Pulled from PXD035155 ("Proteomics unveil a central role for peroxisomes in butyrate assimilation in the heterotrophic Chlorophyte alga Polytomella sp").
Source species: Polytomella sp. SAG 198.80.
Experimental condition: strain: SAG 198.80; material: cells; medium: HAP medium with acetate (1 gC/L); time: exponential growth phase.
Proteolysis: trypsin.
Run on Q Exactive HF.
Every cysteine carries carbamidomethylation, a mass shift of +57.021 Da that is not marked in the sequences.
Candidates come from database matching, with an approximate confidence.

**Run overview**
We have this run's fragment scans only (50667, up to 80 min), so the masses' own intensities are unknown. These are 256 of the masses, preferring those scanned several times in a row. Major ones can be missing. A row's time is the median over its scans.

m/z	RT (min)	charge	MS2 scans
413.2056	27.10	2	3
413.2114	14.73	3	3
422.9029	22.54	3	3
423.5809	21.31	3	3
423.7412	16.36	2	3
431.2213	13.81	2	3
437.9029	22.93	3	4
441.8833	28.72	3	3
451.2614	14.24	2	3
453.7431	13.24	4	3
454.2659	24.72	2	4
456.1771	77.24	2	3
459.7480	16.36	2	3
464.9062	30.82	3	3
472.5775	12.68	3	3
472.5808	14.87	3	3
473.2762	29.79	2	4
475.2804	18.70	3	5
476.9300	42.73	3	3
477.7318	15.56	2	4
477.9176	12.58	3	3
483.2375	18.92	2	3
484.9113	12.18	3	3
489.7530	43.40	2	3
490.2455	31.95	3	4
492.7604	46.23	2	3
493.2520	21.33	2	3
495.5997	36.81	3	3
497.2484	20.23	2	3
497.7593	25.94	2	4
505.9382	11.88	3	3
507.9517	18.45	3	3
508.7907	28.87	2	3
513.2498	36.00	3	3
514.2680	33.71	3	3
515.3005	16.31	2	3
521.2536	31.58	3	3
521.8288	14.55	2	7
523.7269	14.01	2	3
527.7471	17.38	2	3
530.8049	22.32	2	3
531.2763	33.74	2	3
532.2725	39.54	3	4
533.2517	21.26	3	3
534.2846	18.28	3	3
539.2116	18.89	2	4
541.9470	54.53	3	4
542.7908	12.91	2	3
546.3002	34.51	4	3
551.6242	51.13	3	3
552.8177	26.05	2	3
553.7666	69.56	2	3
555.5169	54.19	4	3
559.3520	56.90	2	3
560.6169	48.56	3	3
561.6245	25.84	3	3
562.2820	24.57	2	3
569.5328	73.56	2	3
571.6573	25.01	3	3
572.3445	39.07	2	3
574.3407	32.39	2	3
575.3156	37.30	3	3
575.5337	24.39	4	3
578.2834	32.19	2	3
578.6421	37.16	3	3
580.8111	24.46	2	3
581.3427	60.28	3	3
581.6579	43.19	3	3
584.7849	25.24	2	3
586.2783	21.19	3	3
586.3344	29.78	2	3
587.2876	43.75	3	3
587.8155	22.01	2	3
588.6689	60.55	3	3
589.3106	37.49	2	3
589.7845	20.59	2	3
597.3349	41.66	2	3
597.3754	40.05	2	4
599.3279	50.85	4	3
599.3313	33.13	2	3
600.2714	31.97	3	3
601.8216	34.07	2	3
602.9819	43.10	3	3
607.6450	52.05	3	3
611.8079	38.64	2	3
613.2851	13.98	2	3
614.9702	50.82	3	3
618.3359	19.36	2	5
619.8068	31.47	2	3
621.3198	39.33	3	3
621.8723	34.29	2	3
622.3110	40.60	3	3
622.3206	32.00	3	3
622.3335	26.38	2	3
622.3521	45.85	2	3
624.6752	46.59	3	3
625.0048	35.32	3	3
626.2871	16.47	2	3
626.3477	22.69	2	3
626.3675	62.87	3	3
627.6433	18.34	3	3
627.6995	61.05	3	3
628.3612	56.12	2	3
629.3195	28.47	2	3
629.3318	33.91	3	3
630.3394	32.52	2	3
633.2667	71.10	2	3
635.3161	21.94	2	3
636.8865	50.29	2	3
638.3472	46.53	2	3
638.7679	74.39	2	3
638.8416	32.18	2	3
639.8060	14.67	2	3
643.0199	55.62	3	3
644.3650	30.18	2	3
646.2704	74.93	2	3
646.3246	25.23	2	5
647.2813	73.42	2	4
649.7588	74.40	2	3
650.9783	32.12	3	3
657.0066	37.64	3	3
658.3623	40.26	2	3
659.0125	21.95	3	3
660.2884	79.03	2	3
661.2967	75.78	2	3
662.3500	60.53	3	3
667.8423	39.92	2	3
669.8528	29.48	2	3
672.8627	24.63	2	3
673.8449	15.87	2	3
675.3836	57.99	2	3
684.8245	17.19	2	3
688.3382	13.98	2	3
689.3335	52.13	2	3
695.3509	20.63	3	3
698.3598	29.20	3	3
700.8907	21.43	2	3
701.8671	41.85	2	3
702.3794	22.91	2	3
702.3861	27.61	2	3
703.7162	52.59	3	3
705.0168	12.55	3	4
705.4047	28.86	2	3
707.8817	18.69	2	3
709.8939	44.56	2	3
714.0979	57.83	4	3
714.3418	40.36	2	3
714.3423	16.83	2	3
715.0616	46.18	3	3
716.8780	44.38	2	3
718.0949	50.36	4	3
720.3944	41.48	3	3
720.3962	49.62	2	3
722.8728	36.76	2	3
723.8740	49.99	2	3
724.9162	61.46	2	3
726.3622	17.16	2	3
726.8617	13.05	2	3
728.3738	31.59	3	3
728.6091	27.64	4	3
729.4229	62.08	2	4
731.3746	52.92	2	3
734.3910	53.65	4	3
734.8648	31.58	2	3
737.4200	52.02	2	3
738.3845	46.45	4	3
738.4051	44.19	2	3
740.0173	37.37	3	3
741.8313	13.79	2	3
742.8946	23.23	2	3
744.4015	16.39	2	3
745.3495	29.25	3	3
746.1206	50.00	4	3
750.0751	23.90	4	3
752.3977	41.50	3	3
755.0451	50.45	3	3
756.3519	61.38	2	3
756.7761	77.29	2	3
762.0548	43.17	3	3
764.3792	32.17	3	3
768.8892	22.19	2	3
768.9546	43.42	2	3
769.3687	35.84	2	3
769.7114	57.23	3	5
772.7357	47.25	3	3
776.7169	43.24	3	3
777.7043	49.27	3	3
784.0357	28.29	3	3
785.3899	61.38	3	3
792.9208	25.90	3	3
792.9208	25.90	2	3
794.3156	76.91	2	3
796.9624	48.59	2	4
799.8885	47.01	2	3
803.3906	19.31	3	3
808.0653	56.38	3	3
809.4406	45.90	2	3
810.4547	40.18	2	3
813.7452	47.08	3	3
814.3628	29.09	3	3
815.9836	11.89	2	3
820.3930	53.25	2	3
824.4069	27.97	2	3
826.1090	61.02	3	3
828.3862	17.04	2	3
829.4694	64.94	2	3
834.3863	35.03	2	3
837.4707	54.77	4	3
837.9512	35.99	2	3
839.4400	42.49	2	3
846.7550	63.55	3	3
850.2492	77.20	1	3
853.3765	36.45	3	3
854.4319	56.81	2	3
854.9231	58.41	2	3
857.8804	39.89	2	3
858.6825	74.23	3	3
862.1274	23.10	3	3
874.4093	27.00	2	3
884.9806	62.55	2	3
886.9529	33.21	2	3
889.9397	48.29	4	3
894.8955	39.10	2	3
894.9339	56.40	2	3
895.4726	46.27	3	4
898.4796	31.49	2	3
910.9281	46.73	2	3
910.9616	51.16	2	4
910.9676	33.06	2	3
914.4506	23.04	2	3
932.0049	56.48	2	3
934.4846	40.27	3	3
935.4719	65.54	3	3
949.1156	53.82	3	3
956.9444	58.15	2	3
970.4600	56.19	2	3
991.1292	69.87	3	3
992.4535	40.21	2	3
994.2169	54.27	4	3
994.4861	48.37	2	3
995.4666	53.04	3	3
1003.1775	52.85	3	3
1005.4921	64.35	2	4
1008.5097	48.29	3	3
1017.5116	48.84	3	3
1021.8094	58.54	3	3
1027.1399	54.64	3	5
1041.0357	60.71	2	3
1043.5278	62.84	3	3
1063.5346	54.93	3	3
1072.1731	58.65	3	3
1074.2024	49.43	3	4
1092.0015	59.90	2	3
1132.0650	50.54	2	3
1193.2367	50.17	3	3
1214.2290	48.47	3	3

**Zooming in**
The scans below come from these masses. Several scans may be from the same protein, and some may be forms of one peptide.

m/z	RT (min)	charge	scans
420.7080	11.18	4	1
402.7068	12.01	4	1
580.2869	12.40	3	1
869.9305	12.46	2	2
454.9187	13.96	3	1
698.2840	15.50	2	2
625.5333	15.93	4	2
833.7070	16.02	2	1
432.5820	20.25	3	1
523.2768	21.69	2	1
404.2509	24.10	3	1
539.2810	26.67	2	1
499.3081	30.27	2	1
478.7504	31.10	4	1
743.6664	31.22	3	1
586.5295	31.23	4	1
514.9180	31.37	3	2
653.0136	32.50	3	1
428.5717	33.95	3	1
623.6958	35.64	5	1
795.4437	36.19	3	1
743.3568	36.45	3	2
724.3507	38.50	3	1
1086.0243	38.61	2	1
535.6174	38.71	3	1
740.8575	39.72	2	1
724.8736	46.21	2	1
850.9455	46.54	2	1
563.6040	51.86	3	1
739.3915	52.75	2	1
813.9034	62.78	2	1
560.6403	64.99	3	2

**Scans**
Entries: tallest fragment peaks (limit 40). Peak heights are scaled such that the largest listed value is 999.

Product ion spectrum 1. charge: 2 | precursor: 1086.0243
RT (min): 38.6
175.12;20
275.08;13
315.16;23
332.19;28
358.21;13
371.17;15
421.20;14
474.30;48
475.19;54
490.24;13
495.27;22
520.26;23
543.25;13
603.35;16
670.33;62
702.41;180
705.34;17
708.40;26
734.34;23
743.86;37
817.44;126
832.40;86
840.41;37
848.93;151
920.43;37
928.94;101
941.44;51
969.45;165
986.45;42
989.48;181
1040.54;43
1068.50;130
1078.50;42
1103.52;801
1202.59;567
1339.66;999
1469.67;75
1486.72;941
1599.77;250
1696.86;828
Peptide matches:
#1 SLNCPIFHVNGDDVESVIR, confident
Source protein: 2-oxoglutarate dehydrogenase, mitochondrial (PPAR00522_LOCUS21743, A0A7S0YTI5, Polytomella parva)
Peak labels:
* 175.12 = y1
* 474.30 = y4
* 603.35 = y5
* 702.41 = y6
* 817.44 = y7
* 989.48 = y9
* 1103.52 = y10
* 1202.59 = y11
* 1339.66 = y12
* 670.33 = y12++
* 1486.72 = y13
* 743.86 = y13++
* 1696.86 = y15
* 848.93 = y15++
* 928.94 = y16++
* 315.16 = b3
* 475.19 = b4
* 832.40 = b7
* 969.45 = b8
* 543.25 = y10-H2O++
* 1469.67 = y13-NH3
* 840.41 = y15-NH3++
* 920.43 = y16-NH3++
* 275.08 = int(NC)
* 358.21 = int(PIF)
* 371.17 = int(CPI)
* 495.27 = int(PIFH)

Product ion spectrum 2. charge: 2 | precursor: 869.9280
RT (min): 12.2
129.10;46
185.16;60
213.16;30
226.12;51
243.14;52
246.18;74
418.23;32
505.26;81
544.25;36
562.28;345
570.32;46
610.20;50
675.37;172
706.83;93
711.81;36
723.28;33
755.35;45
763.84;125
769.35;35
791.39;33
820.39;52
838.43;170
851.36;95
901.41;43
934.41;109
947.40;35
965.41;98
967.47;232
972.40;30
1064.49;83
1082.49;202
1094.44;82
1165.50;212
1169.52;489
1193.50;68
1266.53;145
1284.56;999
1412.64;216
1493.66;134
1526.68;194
Peptide matches:
#1 VINKDSDEYIGSGDVK, confident
Source protein: 2-oxoglutarate dehydrogenase, mitochondrial (PPAR00522_LOCUS21743, A0A7S0YTI5, Polytomella parva)
Peak labels:
* 246.18 = y2
* 418.23 = y4
* 505.26 = y5
* 562.28 = y6
* 675.37 = y7
* 838.43 = y8
* 967.47 = y9
* 1082.49 = y10
* 1169.52 = y11
* 1284.56 = y12
* 1412.64 = y13
* 706.83 = y13++
* 1526.68 = y14
* 763.84 = y14++
* 820.39 = y15++
* 213.16 = b2
* 570.32 = b5
* 901.41 = b8
* 1064.49 = b9
* 1493.66 = b14
* 129.10 = y1-H2O
* 1266.53 = y12-H2O
* 755.35 = b7-NH3
* 185.16 = a2
* 243.14 = int(NK)

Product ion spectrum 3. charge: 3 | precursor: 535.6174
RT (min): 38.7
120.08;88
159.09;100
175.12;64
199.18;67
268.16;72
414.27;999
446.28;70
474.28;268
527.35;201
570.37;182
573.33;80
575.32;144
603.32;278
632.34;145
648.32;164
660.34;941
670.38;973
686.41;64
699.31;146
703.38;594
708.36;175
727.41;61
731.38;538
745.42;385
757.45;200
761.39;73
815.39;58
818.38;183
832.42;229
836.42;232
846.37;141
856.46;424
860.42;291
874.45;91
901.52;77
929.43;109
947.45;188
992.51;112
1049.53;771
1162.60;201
Peptide matches:
#1 RFGLEGAESMIPGIK, confident
Source protein: 2-oxoglutarate dehydrogenase, mitochondrial (PPAR00522_LOCUS21743, A0A7S0YTI5, Polytomella parva)
Peak labels:
* 414.27 = y4
* 527.35 = y5
* 745.42 = y7
* 474.28 = b4
* 603.32 = b5
* 660.34 = b6
* 731.38 = b7
* 860.42 = b8
* 947.45 = b9
* 727.41 = y7-H2O
* 856.46 = y8-H2O
* 929.43 = b9-H2O
* 446.28 = a4
* 575.32 = a5
* 632.34 = a6
* 703.38 = a7
* 832.42 = a8
* 268.16 = int(IPG)
* 120.08 = Imm-F
Likely interfering peptide: LLLTLGGVQFEEKR, 3+, precursor 534.98. Ions: y1 175.12, y5 708.36, y6 836.42, y8 992.51, y9 1049.53

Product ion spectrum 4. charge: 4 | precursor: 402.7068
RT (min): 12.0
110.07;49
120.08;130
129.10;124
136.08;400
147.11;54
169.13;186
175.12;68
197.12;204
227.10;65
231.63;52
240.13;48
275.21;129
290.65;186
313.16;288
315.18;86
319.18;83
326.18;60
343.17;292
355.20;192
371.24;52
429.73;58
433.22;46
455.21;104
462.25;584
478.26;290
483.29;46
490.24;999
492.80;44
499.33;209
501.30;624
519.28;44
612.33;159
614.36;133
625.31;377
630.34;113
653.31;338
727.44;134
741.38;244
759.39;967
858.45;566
Peptide matches:
#1 GREFYPVEEPEKK, confident
Source protein: 2-oxoglutarate dehydrogenase, mitochondrial (PPAR00522_LOCUS21743, A0A7S0YTI5, Polytomella parva)
Peak labels:
* 147.11 = y1
* 275.21 = y2
* 501.30 = y4
* 630.34 = y5
* 759.39 = y6
* 858.45 = y7
* 429.73 = y7++
* 478.26 = y8++
* 319.18 = y8+++
* 343.17 = b3
* 490.24 = b4
* 653.31 = b5
* 129.10 = y1-H2O
* 483.29 = y4-H2O
* 612.33 = y5-H2O
* 741.38 = y6-H2O
* 315.18 = a3
* 462.25 = a4
* 625.31 = a5
* 227.10 = int(EP)
* 355.20 = int(PEK)
* 433.22 = int(REF)
* 455.21 = int(PVEE)
* 120.08 = Imm-F
* 136.08 = Imm-Y

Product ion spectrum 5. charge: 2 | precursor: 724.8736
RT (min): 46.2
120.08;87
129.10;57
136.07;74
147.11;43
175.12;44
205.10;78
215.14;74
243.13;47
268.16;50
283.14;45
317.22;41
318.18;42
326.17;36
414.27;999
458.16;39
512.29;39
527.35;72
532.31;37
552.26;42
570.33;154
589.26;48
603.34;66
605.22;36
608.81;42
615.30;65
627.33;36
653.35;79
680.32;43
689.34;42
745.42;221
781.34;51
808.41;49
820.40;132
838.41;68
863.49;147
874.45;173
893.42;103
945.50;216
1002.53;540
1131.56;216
Compared with scan 3, the neutral mass is about 156.10 Da lighter. Recurring here: scan 3's y4, y5 and y7. Moved by the same mass: scan 3's b4 to 318.18 (b3 here).
Peptide matches:
#1 FGLEGAESMIPGIK, confident
Source protein: 2-oxoglutarate dehydrogenase, mitochondrial (PPAR00522_LOCUS21743, A0A7S0YTI5, Polytomella parva)
Peak labels:
* 147.11 = y1
* 317.22 = y3
* 414.27 = y4
* 527.35 = y5
* 745.42 = y7
* 874.45 = y8
* 945.50 = y9
* 1002.53 = y10
* 1131.56 = y11
* 205.10 = b2
* 318.18 = b3
* 129.10 = y1-H2O
* 215.14 = int(LE-CO)
* 243.13 = int(LE)
* 268.16 = int(IPG)
* 120.08 = Imm-F

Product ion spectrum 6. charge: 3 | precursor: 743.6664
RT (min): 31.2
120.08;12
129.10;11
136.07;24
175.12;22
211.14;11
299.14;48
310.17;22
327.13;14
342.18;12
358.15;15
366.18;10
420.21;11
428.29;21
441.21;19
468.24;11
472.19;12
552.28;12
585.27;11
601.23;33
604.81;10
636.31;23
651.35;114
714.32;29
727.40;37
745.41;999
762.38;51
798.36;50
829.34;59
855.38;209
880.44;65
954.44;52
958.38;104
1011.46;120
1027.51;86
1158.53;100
Peptide matches:
#1 YGHNEIDEPM[Oxidation]FTQPLMYK, confident
Source protein: 2-oxoglutarate dehydrogenase, mitochondrial (PPAR00522_LOCUS21743, A0A7S0YTI5, Polytomella parva)
Peak labels:
* 310.17 = y2
* 441.21 = y3
* 651.35 = y5
* 880.44 = y7
* 1027.51 = y8
* 636.31 = y10++
* 358.15 = b3
* 472.19 = b4
* 601.23 = b5
* 714.32 = b6
* 829.34 = b7
* 958.38 = b8
* 129.10 = y1-H2O
* 762.38 = y6-NH3
* 342.18 = int(PLM)
* 120.08 = Imm-F
* 136.07 = Imm-Y

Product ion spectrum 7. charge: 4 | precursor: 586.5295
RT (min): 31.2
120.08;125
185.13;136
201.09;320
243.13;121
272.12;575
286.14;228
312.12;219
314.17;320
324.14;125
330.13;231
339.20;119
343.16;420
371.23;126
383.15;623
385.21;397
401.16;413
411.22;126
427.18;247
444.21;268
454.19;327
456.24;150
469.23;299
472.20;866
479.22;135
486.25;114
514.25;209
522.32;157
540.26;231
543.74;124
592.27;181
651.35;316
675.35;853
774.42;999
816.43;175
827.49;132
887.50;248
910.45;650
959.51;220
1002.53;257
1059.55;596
Peptide matches:
#1 KYGHNEIDEPMFTQPLMYK as its M+2 isotope, likely
Source protein: 2-oxoglutarate dehydrogenase, mitochondrial (PPAR00522_LOCUS21743, A0A7S0YTI5, Polytomella parva), if the peptide is right
Peak labels:
* 651.35 = y5
* 479.22 = b8++
* 543.74 = b9++
* 592.27 = b10++
* 120.08 = Imm-F

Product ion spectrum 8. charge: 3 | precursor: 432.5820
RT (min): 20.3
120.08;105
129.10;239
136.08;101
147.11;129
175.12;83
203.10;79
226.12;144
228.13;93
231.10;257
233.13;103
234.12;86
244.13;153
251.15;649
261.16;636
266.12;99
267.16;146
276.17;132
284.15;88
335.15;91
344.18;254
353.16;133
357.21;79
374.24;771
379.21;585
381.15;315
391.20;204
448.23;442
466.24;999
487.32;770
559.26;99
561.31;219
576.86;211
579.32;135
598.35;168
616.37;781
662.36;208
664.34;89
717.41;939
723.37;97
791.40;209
Peptide matches:
#1 IHQSITEILNK, confident
Source protein: 2-oxoglutarate dehydrogenase, mitochondrial (PPAR00522_LOCUS21743, A0A7S0YTI5, Polytomella parva)
Peak labels:
* 147.11 = y1
* 261.16 = y2
* 374.24 = y3
* 487.32 = y4
* 616.37 = y5
* 717.41 = y6
* 251.15 = b2
* 379.21 = b3
* 466.24 = b4
* 579.32 = b5
* 129.10 = y1-H2O
* 244.13 = y2-NH3
* 357.21 = y3-NH3
* 598.35 = y5-H2O
* 448.23 = b4-H2O
* 561.31 = b5-H2O
* 662.36 = b6-H2O
* 791.40 = b7-H2O
* 203.10 = int(TE-CO)
* 228.13 = int(LN)
* 231.10 = int(TE)
* 266.12 = int(HQ)
* 335.15 = int(HQS-H2O)
* 344.18 = int(ITE)
* 353.16 = int(HQS)

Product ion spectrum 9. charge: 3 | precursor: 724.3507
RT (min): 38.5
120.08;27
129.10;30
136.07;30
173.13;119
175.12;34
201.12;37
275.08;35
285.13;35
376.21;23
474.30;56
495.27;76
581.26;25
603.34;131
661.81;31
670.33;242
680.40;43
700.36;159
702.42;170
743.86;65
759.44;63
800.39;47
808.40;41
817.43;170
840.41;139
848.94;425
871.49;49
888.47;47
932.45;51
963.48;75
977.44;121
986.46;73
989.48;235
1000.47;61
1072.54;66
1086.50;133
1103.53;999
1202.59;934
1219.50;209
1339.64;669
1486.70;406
Same neutral mass as scan 1, in a different charge state and at about the same time. Recurring here: scan 1's y9, y10, y11, y12, y12++, y13, y13++ and y15++.
Peptide matches:
#1 SLNCPIFHVNGDDVESVIR, confident
Source protein: 2-oxoglutarate dehydrogenase, mitochondrial (PPAR00522_LOCUS21743, A0A7S0YTI5, Polytomella parva)
Peak labels:
* 175.12 = y1
* 474.30 = y4
* 603.34 = y5
* 702.42 = y6
* 817.43 = y7
* 932.45 = y8
* 989.48 = y9
* 1103.53 = y10
* 1202.59 = y11
* 1339.64 = y12
* 670.33 = y12++
* 1486.70 = y13
* 743.86 = y13++
* 800.39 = y14++
* 848.94 = y15++
* 201.12 = b2
* 1086.50 = y10-NH3
* 661.81 = y12-NH3++
* 840.41 = y15-NH3++
* 977.44 = y17-NH3++
* 173.13 = a2
* 275.08 = int(NC)
* 285.13 = int(FH)
* 495.27 = int(PIFH)
* 120.08 = Imm-F

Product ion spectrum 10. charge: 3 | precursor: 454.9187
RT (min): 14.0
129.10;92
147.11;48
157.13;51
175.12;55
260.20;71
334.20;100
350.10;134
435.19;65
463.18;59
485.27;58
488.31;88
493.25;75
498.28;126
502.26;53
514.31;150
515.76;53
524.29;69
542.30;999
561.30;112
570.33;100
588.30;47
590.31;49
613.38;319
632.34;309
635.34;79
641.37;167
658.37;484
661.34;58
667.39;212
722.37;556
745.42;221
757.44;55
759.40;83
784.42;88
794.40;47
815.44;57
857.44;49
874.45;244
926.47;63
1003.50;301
Peptide matches:
#1 IRNTGVSM[Oxidation]DILK, confident
Source protein: 2-oxoglutarate dehydrogenase, mitochondrial (PPAR00522_LOCUS21743, A0A7S0YTI5, Polytomella parva)
Peak labels:
* 147.11 = y1
* 260.20 = y2
* 488.31 = y4
* 635.34 = y5
* 722.37 = y6
* 542.30 = b5
* 641.37 = b6
* 129.10 = y1-H2O
* 658.37 = y6-CH4SO
* 757.44 = y7-CH4SO
* 524.29 = b5-H2O
* 926.47 = b9-CH4SO
* 514.31 = a5
* 613.38 = a6
* 350.10 = int(SM[Oxidation]D)
* 463.18 = int(SM[Oxidation]DI)

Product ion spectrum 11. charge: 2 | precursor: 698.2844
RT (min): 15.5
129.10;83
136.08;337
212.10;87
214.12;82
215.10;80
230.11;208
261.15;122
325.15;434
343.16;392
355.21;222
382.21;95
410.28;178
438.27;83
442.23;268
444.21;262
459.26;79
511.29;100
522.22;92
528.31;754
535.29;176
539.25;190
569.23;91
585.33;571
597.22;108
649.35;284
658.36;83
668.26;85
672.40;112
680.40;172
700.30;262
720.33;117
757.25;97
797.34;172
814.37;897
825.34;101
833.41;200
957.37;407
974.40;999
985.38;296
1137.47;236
Peptide matches:
#1 [Gln->pyro-Glu]-QFYCNDTEHAK, probable
Source protein: 2-oxoglutarate dehydrogenase, mitochondrial (PPAR00522_LOCUS21743, A0A7S0YTI5, Polytomella parva)
Peak labels:
* 355.21 = y3
* 814.37 = y7
* 974.40 = y8
* 1137.47 = y9
* 569.23 = y9++
* 129.10 = y1-H2O
* 797.34 = y7-NH3
* 957.37 = y8-NH3
* 136.08 = Imm-Y

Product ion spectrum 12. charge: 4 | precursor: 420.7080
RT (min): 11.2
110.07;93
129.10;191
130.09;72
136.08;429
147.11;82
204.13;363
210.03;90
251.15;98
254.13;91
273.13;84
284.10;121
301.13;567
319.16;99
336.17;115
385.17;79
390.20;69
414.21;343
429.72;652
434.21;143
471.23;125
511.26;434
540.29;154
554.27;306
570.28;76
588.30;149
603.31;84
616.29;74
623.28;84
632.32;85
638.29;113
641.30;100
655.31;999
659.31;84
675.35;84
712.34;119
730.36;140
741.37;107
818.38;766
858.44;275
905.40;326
Peptide matches:
#1 YHLGTSYNRPTAN[Deamidated]GK, confident
Source protein: 2-oxoglutarate dehydrogenase, mitochondrial (PPAR00522_LOCUS21743, A0A7S0YTI5, Polytomella parva)
Peak labels:
* 147.11 = y1
* 204.13 = y2
* 319.16 = y3
* 588.30 = y6
* 858.44 = y8
* 429.72 = y8++
* 511.26 = y9++
* 301.13 = b2
* 414.21 = b3
* 471.23 = b4
* 659.31 = b6
* 129.10 = y1-H2O
* 130.09 = y1-NH3
* 570.28 = y6-H2O
* 554.27 = b5-H2O
* 641.30 = b6-H2O
* 273.13 = a2
* 251.15 = int(HL)
* 385.17 = int(PTAN[Deamidated])
* 434.21 = int(YNR)
* 110.07 = Imm-H
* 136.08 = Imm-Y

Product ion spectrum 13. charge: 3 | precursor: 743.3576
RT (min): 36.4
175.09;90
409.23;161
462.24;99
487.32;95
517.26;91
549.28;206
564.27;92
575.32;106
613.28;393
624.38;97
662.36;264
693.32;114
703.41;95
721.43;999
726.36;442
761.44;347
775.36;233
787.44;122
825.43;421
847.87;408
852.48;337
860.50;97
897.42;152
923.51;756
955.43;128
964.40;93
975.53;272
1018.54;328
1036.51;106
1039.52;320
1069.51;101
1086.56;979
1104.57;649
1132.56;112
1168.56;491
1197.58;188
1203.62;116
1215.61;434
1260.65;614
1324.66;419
Peptide matches:
#1 AMIDSSADLGVEDVVIGM[Oxidation]PHR, probable
Source protein: 2-oxoglutarate dehydrogenase, mitochondrial (PPAR00522_LOCUS21743, A0A7S0YTI5, Polytomella parva)
Peak labels:
* 409.23 = y3
* 613.28 = y5
* 726.36 = y6
* 825.43 = y7
* 1039.52 = y9
* 1168.56 = y10
* 1324.66 = y12
* 549.28 = y5-CH4SO
* 662.36 = y6-CH4SO
* 761.44 = y7-CH4SO
* 860.50 = y8-CH4SO
* 975.53 = y9-CH4SO
* 1104.57 = y10-CH4SO
* 1260.65 = y12-CH4SO
* 175.09 = a2

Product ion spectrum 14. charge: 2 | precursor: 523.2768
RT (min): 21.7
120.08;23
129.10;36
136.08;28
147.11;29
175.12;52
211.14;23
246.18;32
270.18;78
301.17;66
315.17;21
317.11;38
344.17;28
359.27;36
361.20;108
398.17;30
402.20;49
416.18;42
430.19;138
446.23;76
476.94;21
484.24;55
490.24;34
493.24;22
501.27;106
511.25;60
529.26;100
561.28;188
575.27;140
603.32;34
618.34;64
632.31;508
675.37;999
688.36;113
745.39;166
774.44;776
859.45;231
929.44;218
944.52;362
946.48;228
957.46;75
Peptide matches:
#1 VSNLAAEWR, confident
Source protein: 2-oxoglutarate dehydrogenase, mitochondrial (PPAR00522_LOCUS21743, A0A7S0YTI5, Polytomella parva)
Peak labels:
* 175.12 = y1
* 361.20 = y2
* 490.24 = y3
* 561.28 = y4
* 632.31 = y5
* 745.39 = y6
* 859.45 = y7
* 946.48 = y8
* 344.17 = y2-NH3
* 929.44 = y8-NH3
* 315.17 = int(SNL)

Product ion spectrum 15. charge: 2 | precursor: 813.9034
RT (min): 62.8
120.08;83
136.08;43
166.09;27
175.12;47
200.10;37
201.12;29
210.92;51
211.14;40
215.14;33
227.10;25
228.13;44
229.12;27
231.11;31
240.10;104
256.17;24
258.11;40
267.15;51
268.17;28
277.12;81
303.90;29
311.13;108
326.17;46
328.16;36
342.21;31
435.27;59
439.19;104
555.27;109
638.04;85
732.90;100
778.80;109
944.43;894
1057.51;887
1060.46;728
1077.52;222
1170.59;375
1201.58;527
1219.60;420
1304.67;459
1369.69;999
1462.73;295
Peptide matches:
#1 EQAQLISEALNLEF, carrying a sodium ion in place of a proton (+21.982 Da) at an undetermined site, possible
Source protein: 2-oxoglutarate dehydrogenase, mitochondrial (PPAR00522_LOCUS21743, A0A7S0YTI5, Polytomella parva), if the peptide is right
Peak labels:
* 166.09 = y1
* 944.43 = y8
* 1057.51 = y9
* 1170.59 = y10
* 1369.69 = y12
* 258.11 = b2
* 1219.60 = b11
* 277.12 = y2-H2O
* 240.10 = b2-H2O
* 311.13 = b3-H2O
* 439.19 = b4-H2O
* 1201.58 = b11-H2O
* 200.10 = int(QA)
* 201.12 = int(IS)
* 228.13 = int(LN)
* 328.16 = int(QAQ)
* 120.08 = Imm-F

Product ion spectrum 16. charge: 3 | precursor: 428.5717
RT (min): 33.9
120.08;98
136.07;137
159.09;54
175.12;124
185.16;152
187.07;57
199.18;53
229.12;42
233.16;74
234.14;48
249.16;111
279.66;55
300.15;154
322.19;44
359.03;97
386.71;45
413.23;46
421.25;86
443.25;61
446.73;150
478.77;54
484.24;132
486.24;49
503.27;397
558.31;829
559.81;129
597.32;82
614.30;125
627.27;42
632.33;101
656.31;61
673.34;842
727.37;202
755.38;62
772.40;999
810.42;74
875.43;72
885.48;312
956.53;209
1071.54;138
Peptide matches:
#1 VIDALVDHFVR, confident
Source protein: Bystin (PPAR00522_LOCUS11729, A0A7S0YKP1, Polytomella parva)
Peak labels:
* 175.12 = y1
* 421.25 = y3
* 558.31 = y4
* 279.66 = y4++
* 673.34 = y5
* 772.40 = y6
* 386.71 = y6++
* 885.48 = y7
* 443.25 = y7++
* 956.53 = y8
* 478.77 = y8++
* 1071.54 = y9
* 656.31 = y5-NH3
* 755.38 = y6-NH3
* 185.16 = a2
* 187.07 = int(DA)
* 229.12 = int(ID)
* 300.15 = int(IDA)
* 120.08 = Imm-F

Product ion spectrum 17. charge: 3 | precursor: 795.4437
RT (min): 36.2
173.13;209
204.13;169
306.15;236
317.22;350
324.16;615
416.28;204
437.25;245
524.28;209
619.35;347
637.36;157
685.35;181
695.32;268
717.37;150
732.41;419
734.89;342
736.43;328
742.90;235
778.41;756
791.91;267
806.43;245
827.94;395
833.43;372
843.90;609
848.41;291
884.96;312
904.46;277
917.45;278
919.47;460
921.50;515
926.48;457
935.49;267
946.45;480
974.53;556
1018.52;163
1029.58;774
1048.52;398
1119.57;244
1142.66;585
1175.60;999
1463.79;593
Peptide matches:
#1 SVHLSLVANPSHLEAVNTVVLGK, confident
Source protein: 2-oxoglutarate dehydrogenase, mitochondrial (PPAR00522_LOCUS21743, A0A7S0YTI5, Polytomella parva)
Peak labels:
* 204.13 = y2
* 317.22 = y3
* 416.28 = y4
* 1029.58 = y10
* 1142.66 = y11
* 1463.79 = y14
* 732.41 = y14++
* 974.53 = y19++
* 324.16 = b3
* 437.25 = b4
* 524.28 = b5
* 637.36 = b6
* 736.43 = b7
* 921.50 = b9
* 742.90 = b14++
* 778.41 = b15++
* 827.94 = b16++
* 884.96 = b17++
* 935.49 = b18++
* 306.15 = b3-H2O
* 619.35 = b6-H2O
* 926.48 = b18-H2O++

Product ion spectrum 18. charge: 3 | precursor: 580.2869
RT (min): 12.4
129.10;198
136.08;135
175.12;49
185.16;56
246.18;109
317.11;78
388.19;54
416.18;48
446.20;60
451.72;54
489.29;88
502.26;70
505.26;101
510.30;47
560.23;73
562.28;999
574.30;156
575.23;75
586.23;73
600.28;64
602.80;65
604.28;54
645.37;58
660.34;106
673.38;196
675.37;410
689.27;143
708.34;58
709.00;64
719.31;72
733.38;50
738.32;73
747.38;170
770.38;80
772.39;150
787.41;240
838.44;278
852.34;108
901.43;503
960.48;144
Same neutral mass as scan 2, in a different charge state and at about the same time. Recurring here: that scan's b8, y2, y5, y6, y7 and y8.
Peptide matches:
#1 VINKDSDEYIGSGDVK, probable
Source protein: 2-oxoglutarate dehydrogenase, mitochondrial (PPAR00522_LOCUS21743, A0A7S0YTI5, Polytomella parva)
Peak labels:
* 246.18 = y2
* 505.26 = y5
* 562.28 = y6
* 675.37 = y7
* 838.44 = y8
* 772.39 = b7
* 901.43 = b8
* 129.10 = y1-H2O
* 185.16 = a2
* 317.11 = int(GSGD)
* 136.08 = Imm-Y

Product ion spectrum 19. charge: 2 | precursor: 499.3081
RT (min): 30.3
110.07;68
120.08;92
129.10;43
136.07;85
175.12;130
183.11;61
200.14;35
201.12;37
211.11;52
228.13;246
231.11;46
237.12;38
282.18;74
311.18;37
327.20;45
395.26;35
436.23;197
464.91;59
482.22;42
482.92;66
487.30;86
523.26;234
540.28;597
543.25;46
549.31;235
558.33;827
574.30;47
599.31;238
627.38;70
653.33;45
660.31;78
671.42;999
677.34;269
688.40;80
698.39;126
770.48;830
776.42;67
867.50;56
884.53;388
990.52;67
Peptide matches:
#1 LNVLANVVR, confident
Source protein: 2-oxoglutarate dehydrogenase, mitochondrial (PPAR00522_LOCUS21743, A0A7S0YTI5, Polytomella parva)
Peak labels:
* 175.12 = y1
* 487.30 = y4
* 558.33 = y5
* 770.48 = y7
* 884.53 = y8
* 228.13 = b2
* 327.20 = b3
* 867.50 = y8-NH3
* 211.11 = b2-NH3
* 200.14 = a2

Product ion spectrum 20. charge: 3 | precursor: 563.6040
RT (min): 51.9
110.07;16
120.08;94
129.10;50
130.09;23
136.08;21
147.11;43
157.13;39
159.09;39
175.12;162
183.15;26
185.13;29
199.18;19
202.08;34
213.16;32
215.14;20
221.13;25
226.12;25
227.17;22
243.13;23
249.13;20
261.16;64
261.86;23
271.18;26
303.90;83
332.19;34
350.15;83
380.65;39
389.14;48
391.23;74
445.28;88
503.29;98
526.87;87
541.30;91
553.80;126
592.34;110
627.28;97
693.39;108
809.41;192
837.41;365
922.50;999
Peptide matches:
#1 IAWSDM[Oxidation]FETFLANK, confident
Source protein: 2-oxoglutarate dehydrogenase, mitochondrial (PPAR00522_LOCUS21743, A0A7S0YTI5, Polytomella parva)
Peak labels:
* 147.11 = y1
* 261.16 = y2
* 332.19 = y3
* 445.28 = y4
* 592.34 = y5
* 693.39 = y6
* 185.13 = b2
* 129.10 = y1-H2O
* 130.09 = y1-NH3
* 157.13 = a2
* 120.08 = Imm-F
* 159.09 = Imm-W

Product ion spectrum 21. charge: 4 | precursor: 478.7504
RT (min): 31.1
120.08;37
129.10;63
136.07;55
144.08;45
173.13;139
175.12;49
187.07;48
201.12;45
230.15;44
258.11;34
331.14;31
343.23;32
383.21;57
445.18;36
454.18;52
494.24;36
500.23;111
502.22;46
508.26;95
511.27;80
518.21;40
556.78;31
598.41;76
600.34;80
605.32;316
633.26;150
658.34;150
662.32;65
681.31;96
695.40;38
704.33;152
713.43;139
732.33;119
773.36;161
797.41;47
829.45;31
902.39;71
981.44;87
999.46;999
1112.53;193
Peptide matches:
#1 SIGEAITKLPEDFQAHR, confident
Source protein: 2-oxoglutarate dehydrogenase, mitochondrial (PPAR00522_LOCUS21743, A0A7S0YTI5, Polytomella parva)
Peak labels:
* 175.12 = y1
* 383.21 = y3
* 511.27 = y4
* 658.34 = y5
* 773.36 = y6
* 999.46 = y8
* 500.23 = y8++
* 1112.53 = y9
* 201.12 = b2
* 494.24 = y4-NH3
* 981.44 = y8-H2O
* 173.13 = a2
* 230.15 = a3
* 187.07 = int(GE)
* 258.11 = int(GEA)
* 343.23 = int(ITK)
* 120.08 = Imm-F

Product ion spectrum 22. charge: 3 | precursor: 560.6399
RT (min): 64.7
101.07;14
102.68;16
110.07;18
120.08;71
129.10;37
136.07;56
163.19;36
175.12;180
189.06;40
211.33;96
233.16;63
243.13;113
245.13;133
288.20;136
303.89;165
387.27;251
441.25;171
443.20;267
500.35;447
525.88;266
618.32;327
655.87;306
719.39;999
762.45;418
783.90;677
Peptide matches:
#1 IEQLAPFPFDLVLR plus a sodium ion in place of a proton (+21.982 Da), site not determined, probable
Source protein: 2-oxoglutarate dehydrogenase, mitochondrial (PPAR00522_LOCUS21743, A0A7S0YTI5, Polytomella parva)
Peak labels:
* 175.12 = y1
* 288.20 = y2
* 387.27 = y3
* 500.35 = y4
* 719.39 = y12++
* 783.90 = y13++
* 243.13 = b2
* 101.07 = Imm-Q
* 120.08 = Imm-F

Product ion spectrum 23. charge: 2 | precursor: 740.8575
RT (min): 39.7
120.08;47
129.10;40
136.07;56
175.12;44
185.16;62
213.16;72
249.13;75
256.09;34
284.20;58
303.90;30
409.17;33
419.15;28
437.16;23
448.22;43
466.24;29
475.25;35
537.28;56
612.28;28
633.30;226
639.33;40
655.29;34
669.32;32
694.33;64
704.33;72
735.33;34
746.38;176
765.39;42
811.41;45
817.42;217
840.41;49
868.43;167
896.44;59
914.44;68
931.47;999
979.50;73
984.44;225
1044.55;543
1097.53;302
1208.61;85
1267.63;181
Peptide matches:
#1 N[Deamidated]GTYINALGQSWR, probable
Source protein: Glutamate--cysteine ligase (PPAR00522_LOCUS14924, A0A7S0V987, Polytomella parva)
Peak labels:
* 175.12 = y1
* 448.22 = y3
* 633.30 = y5
* 746.38 = y6
* 817.42 = y7
* 931.47 = y8
* 466.24 = y8++
* 1044.55 = y9
* 437.16 = b4
* 735.33 = b7
* 914.44 = y8-NH3
* 256.09 = b3-H2O
* 419.15 = b4-H2O
* 409.17 = a4
* 136.07 = Imm-Y

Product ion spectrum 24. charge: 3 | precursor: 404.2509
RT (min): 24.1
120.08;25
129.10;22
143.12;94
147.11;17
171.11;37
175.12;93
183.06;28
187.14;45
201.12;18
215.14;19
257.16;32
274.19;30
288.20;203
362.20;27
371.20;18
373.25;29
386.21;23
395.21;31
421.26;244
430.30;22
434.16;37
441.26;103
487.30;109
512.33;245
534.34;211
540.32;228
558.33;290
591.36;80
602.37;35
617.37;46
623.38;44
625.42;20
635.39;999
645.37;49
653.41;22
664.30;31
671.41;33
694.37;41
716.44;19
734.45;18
Against scan 19, the neutral mass is about 213.13 Da heavier. The peaks in common include scan 19's y1, y4 and y5. Moved by the same mass: that scan's b2 to 441.26 (b4 here), b3 to 540.32 (b5 here).
Peptide matches:
#1 GRLNVLANVVR, confident
Source protein: 2-oxoglutarate dehydrogenase, mitochondrial (PPAR00522_LOCUS21743, A0A7S0YTI5, Polytomella parva)
Peak labels:
* 175.12 = y1
* 274.19 = y2
* 373.25 = y3
* 487.30 = y4
* 558.33 = y5
* 671.41 = y6
* 441.26 = b4
* 540.32 = b5
* 653.41 = b6
* 257.16 = y2-NH3
* 512.33 = a5
* 625.42 = a6

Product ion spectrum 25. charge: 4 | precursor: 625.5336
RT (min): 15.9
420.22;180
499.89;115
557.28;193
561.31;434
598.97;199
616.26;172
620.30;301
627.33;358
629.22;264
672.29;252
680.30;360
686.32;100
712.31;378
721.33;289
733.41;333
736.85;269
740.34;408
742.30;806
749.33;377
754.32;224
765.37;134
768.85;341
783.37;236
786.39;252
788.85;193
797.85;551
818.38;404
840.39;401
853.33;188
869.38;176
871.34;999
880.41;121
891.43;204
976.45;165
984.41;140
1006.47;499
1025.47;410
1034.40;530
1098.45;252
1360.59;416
Peptide matches:
#1 QSGLVCM[Oxidation]LPHGYDGQGPEHSSAR, confident
Source protein: 2-oxoglutarate dehydrogenase, mitochondrial (PPAR00522_LOCUS21743, A0A7S0YTI5, Polytomella parva)
Peak labels:
* 420.22 = y4
* 557.28 = y5
* 686.32 = y6
* 783.37 = y7
* 840.39 = y8
* 1025.47 = y10
* 1360.59 = y13
* 749.33 = y14++
* 499.89 = y14+++
* 797.85 = y15++
* 672.29 = y18+++
* 680.30 = b12++
* 788.85 = y15-H2O++

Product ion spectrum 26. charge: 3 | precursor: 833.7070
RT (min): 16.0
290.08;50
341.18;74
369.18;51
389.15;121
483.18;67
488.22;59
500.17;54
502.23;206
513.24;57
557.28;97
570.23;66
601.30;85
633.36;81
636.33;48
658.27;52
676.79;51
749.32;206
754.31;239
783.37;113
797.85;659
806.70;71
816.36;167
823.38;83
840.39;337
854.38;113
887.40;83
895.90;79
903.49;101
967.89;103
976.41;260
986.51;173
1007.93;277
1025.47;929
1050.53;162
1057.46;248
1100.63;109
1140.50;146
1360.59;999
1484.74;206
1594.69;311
The same neutral mass as scan 25, in a different charge state and at about the same time. The peaks in common include scan 25's y5, y7, y8, y10, y13, y14++ and y15++.
Peptide matches:
#1 QSGLVCM[Oxidation]LPHGYDGQGPEHSSAR, confident
Source protein: 2-oxoglutarate dehydrogenase, mitochondrial (PPAR00522_LOCUS21743, A0A7S0YTI5, Polytomella parva)
Peak labels:
* 557.28 = y5
* 783.37 = y7
* 840.39 = y8
* 1025.47 = y10
* 513.24 = y10++
* 1140.50 = y11
* 1360.59 = y13
* 749.32 = y14++
* 1594.69 = y15
* 797.85 = y15++
* 854.38 = y16++
* 1007.93 = y18++
* 1057.46 = y19++
* 369.18 = b4-NH3
* 887.40 = b8-H2O
* 570.23 = int(PHGYD)

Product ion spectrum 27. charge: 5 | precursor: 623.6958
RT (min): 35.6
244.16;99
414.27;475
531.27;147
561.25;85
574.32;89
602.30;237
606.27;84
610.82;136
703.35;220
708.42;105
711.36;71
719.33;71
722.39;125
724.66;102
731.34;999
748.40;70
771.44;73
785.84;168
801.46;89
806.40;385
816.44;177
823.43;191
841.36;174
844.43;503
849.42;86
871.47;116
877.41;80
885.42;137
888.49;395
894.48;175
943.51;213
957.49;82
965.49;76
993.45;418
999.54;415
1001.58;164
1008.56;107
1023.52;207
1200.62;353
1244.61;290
Peptide matches:
#1 RYPNAEIVWSQEEHMNMGAYSHVLPR, probable
Source protein: 2-oxoglutarate dehydrogenase, mitochondrial (PPAR00522_LOCUS21743, A0A7S0YTI5, Polytomella parva)
Peak labels:
* 708.42 = y6
* 871.47 = y7
* 999.54 = y9
* 1244.61 = y11
* 993.45 = y17++
* 724.66 = y18+++
* 531.27 = b4
* 602.30 = b5
* 731.34 = b6
* 844.43 = b7
* 943.51 = b8
* 703.35 = a6
* 816.44 = a7

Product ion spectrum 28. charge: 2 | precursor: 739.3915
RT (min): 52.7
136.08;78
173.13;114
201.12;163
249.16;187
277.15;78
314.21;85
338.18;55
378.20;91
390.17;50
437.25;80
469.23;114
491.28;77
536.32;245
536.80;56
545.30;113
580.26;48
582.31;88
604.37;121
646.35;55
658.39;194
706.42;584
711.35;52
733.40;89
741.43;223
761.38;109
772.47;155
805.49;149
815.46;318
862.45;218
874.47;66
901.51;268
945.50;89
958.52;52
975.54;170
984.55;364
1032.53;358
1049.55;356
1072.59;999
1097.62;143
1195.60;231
Peptide matches:
#1 YLEPLEEILSSGK, confident
Source protein: Glutamate--cysteine ligase (PPAR00522_LOCUS14924, A0A7S0V987, Polytomella parva)
Peak labels:
* 378.20 = y4
* 491.28 = y5
* 604.37 = y6
* 733.40 = y7
* 862.45 = y8
* 975.54 = y9
* 1072.59 = y10
* 536.80 = y10++
* 277.15 = b2
* 958.52 = y9-NH3
* 249.16 = a2
* 314.21 = int(ILS)
* 469.23 = int(EPLE)
* 582.31 = int(PLEEI)
* 136.08 = Imm-Y

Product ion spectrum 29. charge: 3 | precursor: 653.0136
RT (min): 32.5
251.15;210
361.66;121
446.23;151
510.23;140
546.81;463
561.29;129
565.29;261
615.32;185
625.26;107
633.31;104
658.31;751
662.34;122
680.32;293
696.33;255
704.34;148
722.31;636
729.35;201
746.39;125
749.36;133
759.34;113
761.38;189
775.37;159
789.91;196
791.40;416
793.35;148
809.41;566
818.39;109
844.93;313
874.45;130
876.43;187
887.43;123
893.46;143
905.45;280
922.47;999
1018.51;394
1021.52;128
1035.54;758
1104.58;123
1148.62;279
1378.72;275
Compared with scan 8, the neutral mass is about 661.29 Da heavier. The peaks in common include that scan's b2. Moved by the same mass: that scan's y2 to 922.47 (y8 here), y3 to 1035.54 (y9 here), y4 to 1148.62 (y10 here), y6 to 1378.72 (y12 here).
Peptide matches:
#1 IHQSITEILNKDFEAAK, confident
Source protein: 2-oxoglutarate dehydrogenase, mitochondrial (PPAR00522_LOCUS21743, A0A7S0YTI5, Polytomella parva)
Peak labels:
* 565.29 = y5
* 680.32 = y6
* 922.47 = y8
* 1035.54 = y9
* 1148.62 = y10
* 1378.72 = y12
* 746.39 = y13++
* 789.91 = y14++
* 615.32 = y16+++
* 251.15 = b2
* 809.41 = b7
* 1018.51 = y9-NH3
* 844.93 = y15-H2O++
* 791.40 = b7-H2O

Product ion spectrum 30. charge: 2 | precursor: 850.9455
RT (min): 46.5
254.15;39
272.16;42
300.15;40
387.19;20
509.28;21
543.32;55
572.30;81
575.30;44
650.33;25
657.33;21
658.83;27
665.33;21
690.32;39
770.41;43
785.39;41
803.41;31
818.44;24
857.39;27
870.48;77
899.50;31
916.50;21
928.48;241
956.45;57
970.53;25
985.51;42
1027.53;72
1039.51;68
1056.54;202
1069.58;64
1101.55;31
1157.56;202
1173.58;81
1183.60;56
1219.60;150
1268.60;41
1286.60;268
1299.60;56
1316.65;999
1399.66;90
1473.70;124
Peptide matches:
#1 LASLPYQGTTSFFIR, probable
Source protein: Bystin (PPAR00522_LOCUS11729, A0A7S0YKP1, Polytomella parva)
Peak labels:
* 770.41 = y6
* 928.48 = y8
* 1056.54 = y9
* 1219.60 = y10
* 1316.65 = y11
* 658.83 = y11++
* 272.16 = b3
* 1039.51 = y9-NH3
* 1299.60 = y11-NH3
* 785.39 = y14-H2O++
* 254.15 = b3-H2O
* 1101.55 = b11-H2O

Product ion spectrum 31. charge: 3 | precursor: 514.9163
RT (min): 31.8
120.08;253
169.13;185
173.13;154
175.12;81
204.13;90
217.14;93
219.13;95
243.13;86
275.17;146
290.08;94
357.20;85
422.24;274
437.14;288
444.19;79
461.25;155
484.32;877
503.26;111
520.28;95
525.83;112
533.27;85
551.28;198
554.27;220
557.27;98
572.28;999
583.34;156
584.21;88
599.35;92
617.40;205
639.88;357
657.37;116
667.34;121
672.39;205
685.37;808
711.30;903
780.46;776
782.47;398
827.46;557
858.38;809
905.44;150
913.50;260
Peptide matches:
#1 KPMSQIFCEFAGK, confident
Source protein: 2-oxoglutarate dehydrogenase, mitochondrial (PPAR00522_LOCUS21743, A0A7S0YTI5, Polytomella parva)
Peak labels:
* 204.13 = y2
* 275.17 = y3
* 422.24 = y4
* 551.28 = y5
* 711.30 = y6
* 858.38 = y7
* 357.20 = b3
* 572.28 = b5
* 685.37 = b6
* 533.27 = y5-H2O
* 554.27 = b5-H2O
* 667.34 = b6-H2O
* 657.37 = a6
* 290.08 = int(CE)
* 437.14 = int(FCE)
* 444.19 = int(PMSQ)
* 557.27 = int(PMSQI)
* 584.21 = int(FCEF)
* 120.08 = Imm-F

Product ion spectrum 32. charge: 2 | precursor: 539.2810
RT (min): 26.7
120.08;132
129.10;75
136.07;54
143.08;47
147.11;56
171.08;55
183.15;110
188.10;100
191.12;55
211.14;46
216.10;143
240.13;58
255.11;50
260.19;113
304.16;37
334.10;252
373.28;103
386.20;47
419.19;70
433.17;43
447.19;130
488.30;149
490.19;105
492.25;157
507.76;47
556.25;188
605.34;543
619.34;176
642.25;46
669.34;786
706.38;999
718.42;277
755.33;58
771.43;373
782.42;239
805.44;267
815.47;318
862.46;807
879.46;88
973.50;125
Against scan 10, the neutral mass is about 285.19 Da lighter. Recurring here: that scan's y1, y2 and y4.
Peptide matches:
#1 NTGVSMDILK, confident
Source protein: 2-oxoglutarate dehydrogenase, mitochondrial (PPAR00522_LOCUS21743, A0A7S0YTI5, Polytomella parva)
Peak labels:
* 147.11 = y1
* 260.19 = y2
* 373.28 = y3
* 488.30 = y4
* 619.34 = y5
* 706.38 = y6
* 805.44 = y7
* 862.46 = y8
* 216.10 = b2
* 129.10 = y1-H2O
* 255.11 = b3-H2O
* 188.10 = a2
* 334.10 = int(SMD)
* 433.17 = int(VSMD)
* 447.19 = int(SMDI)

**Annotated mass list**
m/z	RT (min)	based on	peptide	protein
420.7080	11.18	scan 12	YHLGTSYNRPTAN[Deamidated]GK	2-oxoglutarate dehydrogenase, mitochondrial (A0A7S0YTI5)
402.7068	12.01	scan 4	GREFYPVEEPEKK	2-oxoglutarate dehydrogenase, mitochondrial (A0A7S0YTI5)
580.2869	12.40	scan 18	VINKDSDEYIGSGDVK	2-oxoglutarate dehydrogenase, mitochondrial (A0A7S0YTI5)
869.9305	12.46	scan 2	VINKDSDEYIGSGDVK	2-oxoglutarate dehydrogenase, mitochondrial (A0A7S0YTI5)
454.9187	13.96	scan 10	IRNTGVSM[Oxidation]DILK	2-oxoglutarate dehydrogenase, mitochondrial (A0A7S0YTI5)
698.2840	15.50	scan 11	[Gln->pyro-Glu]-QFYCNDTEHAK	2-oxoglutarate dehydrogenase, mitochondrial (A0A7S0YTI5)
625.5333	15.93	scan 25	QSGLVCM[Oxidation]LPHGYDGQGPEHSSAR	2-oxoglutarate dehydrogenase, mitochondrial (A0A7S0YTI5)
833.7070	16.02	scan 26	QSGLVCM[Oxidation]LPHGYDGQGPEHSSAR	2-oxoglutarate dehydrogenase, mitochondrial (A0A7S0YTI5)
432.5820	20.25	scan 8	IHQSITEILNK	2-oxoglutarate dehydrogenase, mitochondrial (A0A7S0YTI5)
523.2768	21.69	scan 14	VSNLAAEWR	2-oxoglutarate dehydrogenase, mitochondrial (A0A7S0YTI5)
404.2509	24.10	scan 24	GRLNVLANVVR	2-oxoglutarate dehydrogenase, mitochondrial (A0A7S0YTI5)
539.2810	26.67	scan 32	NTGVSMDILK	2-oxoglutarate dehydrogenase, mitochondrial (A0A7S0YTI5)
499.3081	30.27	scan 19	LNVLANVVR	2-oxoglutarate dehydrogenase, mitochondrial (A0A7S0YTI5)
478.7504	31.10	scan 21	SIGEAITKLPEDFQAHR	2-oxoglutarate dehydrogenase, mitochondrial (A0A7S0YTI5)
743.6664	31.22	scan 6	YGHNEIDEPM[Oxidation]FTQPLMYK	2-oxoglutarate dehydrogenase, mitochondrial (A0A7S0YTI5)
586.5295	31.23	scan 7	KYGHNEIDEPMFTQPLMYK as its M+2 isotope (uncertain)	2-oxoglutarate dehydrogenase, mitochondrial (A0A7S0YTI5), if the peptide is right
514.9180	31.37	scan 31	KPMSQIFCEFAGK	2-oxoglutarate dehydrogenase, mitochondrial (A0A7S0YTI5)
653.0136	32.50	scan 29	IHQSITEILNKDFEAAK	2-oxoglutarate dehydrogenase, mitochondrial (A0A7S0YTI5)
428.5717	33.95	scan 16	VIDALVDHFVR	Bystin (A0A7S0YKP1)
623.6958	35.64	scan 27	RYPNAEIVWSQEEHMNMGAYSHVLPR	2-oxoglutarate dehydrogenase, mitochondrial (A0A7S0YTI5)
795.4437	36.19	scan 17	SVHLSLVANPSHLEAVNTVVLGK	2-oxoglutarate dehydrogenase, mitochondrial (A0A7S0YTI5)
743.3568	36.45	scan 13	AMIDSSADLGVEDVVIGM[Oxidation]PHR	2-oxoglutarate dehydrogenase, mitochondrial (A0A7S0YTI5)
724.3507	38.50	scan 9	SLNCPIFHVNGDDVESVIR	2-oxoglutarate dehydrogenase, mitochondrial (A0A7S0YTI5)
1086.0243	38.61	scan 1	SLNCPIFHVNGDDVESVIR	2-oxoglutarate dehydrogenase, mitochondrial (A0A7S0YTI5)
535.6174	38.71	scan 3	RFGLEGAESMIPGIK	2-oxoglutarate dehydrogenase, mitochondrial (A0A7S0YTI5)
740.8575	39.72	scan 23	N[Deamidated]GTYINALGQSWR	Glutamate--cysteine ligase (A0A7S0V987)
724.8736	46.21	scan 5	FGLEGAESMIPGIK	2-oxoglutarate dehydrogenase, mitochondrial (A0A7S0YTI5)
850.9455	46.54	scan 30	LASLPYQGTTSFFIR	Bystin (A0A7S0YKP1)
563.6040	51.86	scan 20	IAWSDM[Oxidation]FETFLANK	2-oxoglutarate dehydrogenase, mitochondrial (A0A7S0YTI5)
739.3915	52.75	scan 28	YLEPLEEILSSGK	Glutamate--cysteine ligase (A0A7S0V987)
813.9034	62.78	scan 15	EQAQLISEALNLEF with a sodium ion in place of a proton (+21.982 Da) (unlocalised) (only a guess)	2-oxoglutarate dehydrogenase, mitochondrial (A0A7S0YTI5), if the peptide is right
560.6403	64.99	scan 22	IEQLAPFPFDLVLR with a sodium ion in place of a proton (+21.982 Da); the site is not settled	2-oxoglutarate dehydrogenase, mitochondrial (A0A7S0YTI5)

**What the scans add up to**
- Scans 1, 2, 3, 4, 5, 6, 8, 9, 10, 11, 12, 13, 14, 17, 18, 19, 20, 21, 22, 24, 25, 26, 27, 29, 31 and 32: 23 peptides of 2-oxoglutarate dehydrogenase, mitochondrial (PPAR00522_LOCUS21743, A0A7S0YTI5, Polytomella parva). These scans cover residues 241-254, 260-373, 378-388, 453-480, 497-514, 544-560, 586-614, 755-777, 891-903, 934-947 and 951-976 of its 1027 residues. Scans 7 and 15 may belong here too.
- Scans 16 and 30: 2 peptides of Bystin (PPAR00522_LOCUS11729, A0A7S0YKP1, Polytomella parva). These scans cover residues 379-393 and 406-416 of its 508 residues.
- Scans 23 and 28: 2 peptides of Glutamate--cysteine ligase (PPAR00522_LOCUS14924, A0A7S0V987, Polytomella parva). These scans cover residues 304-316 and 444-456 of its 483 residues.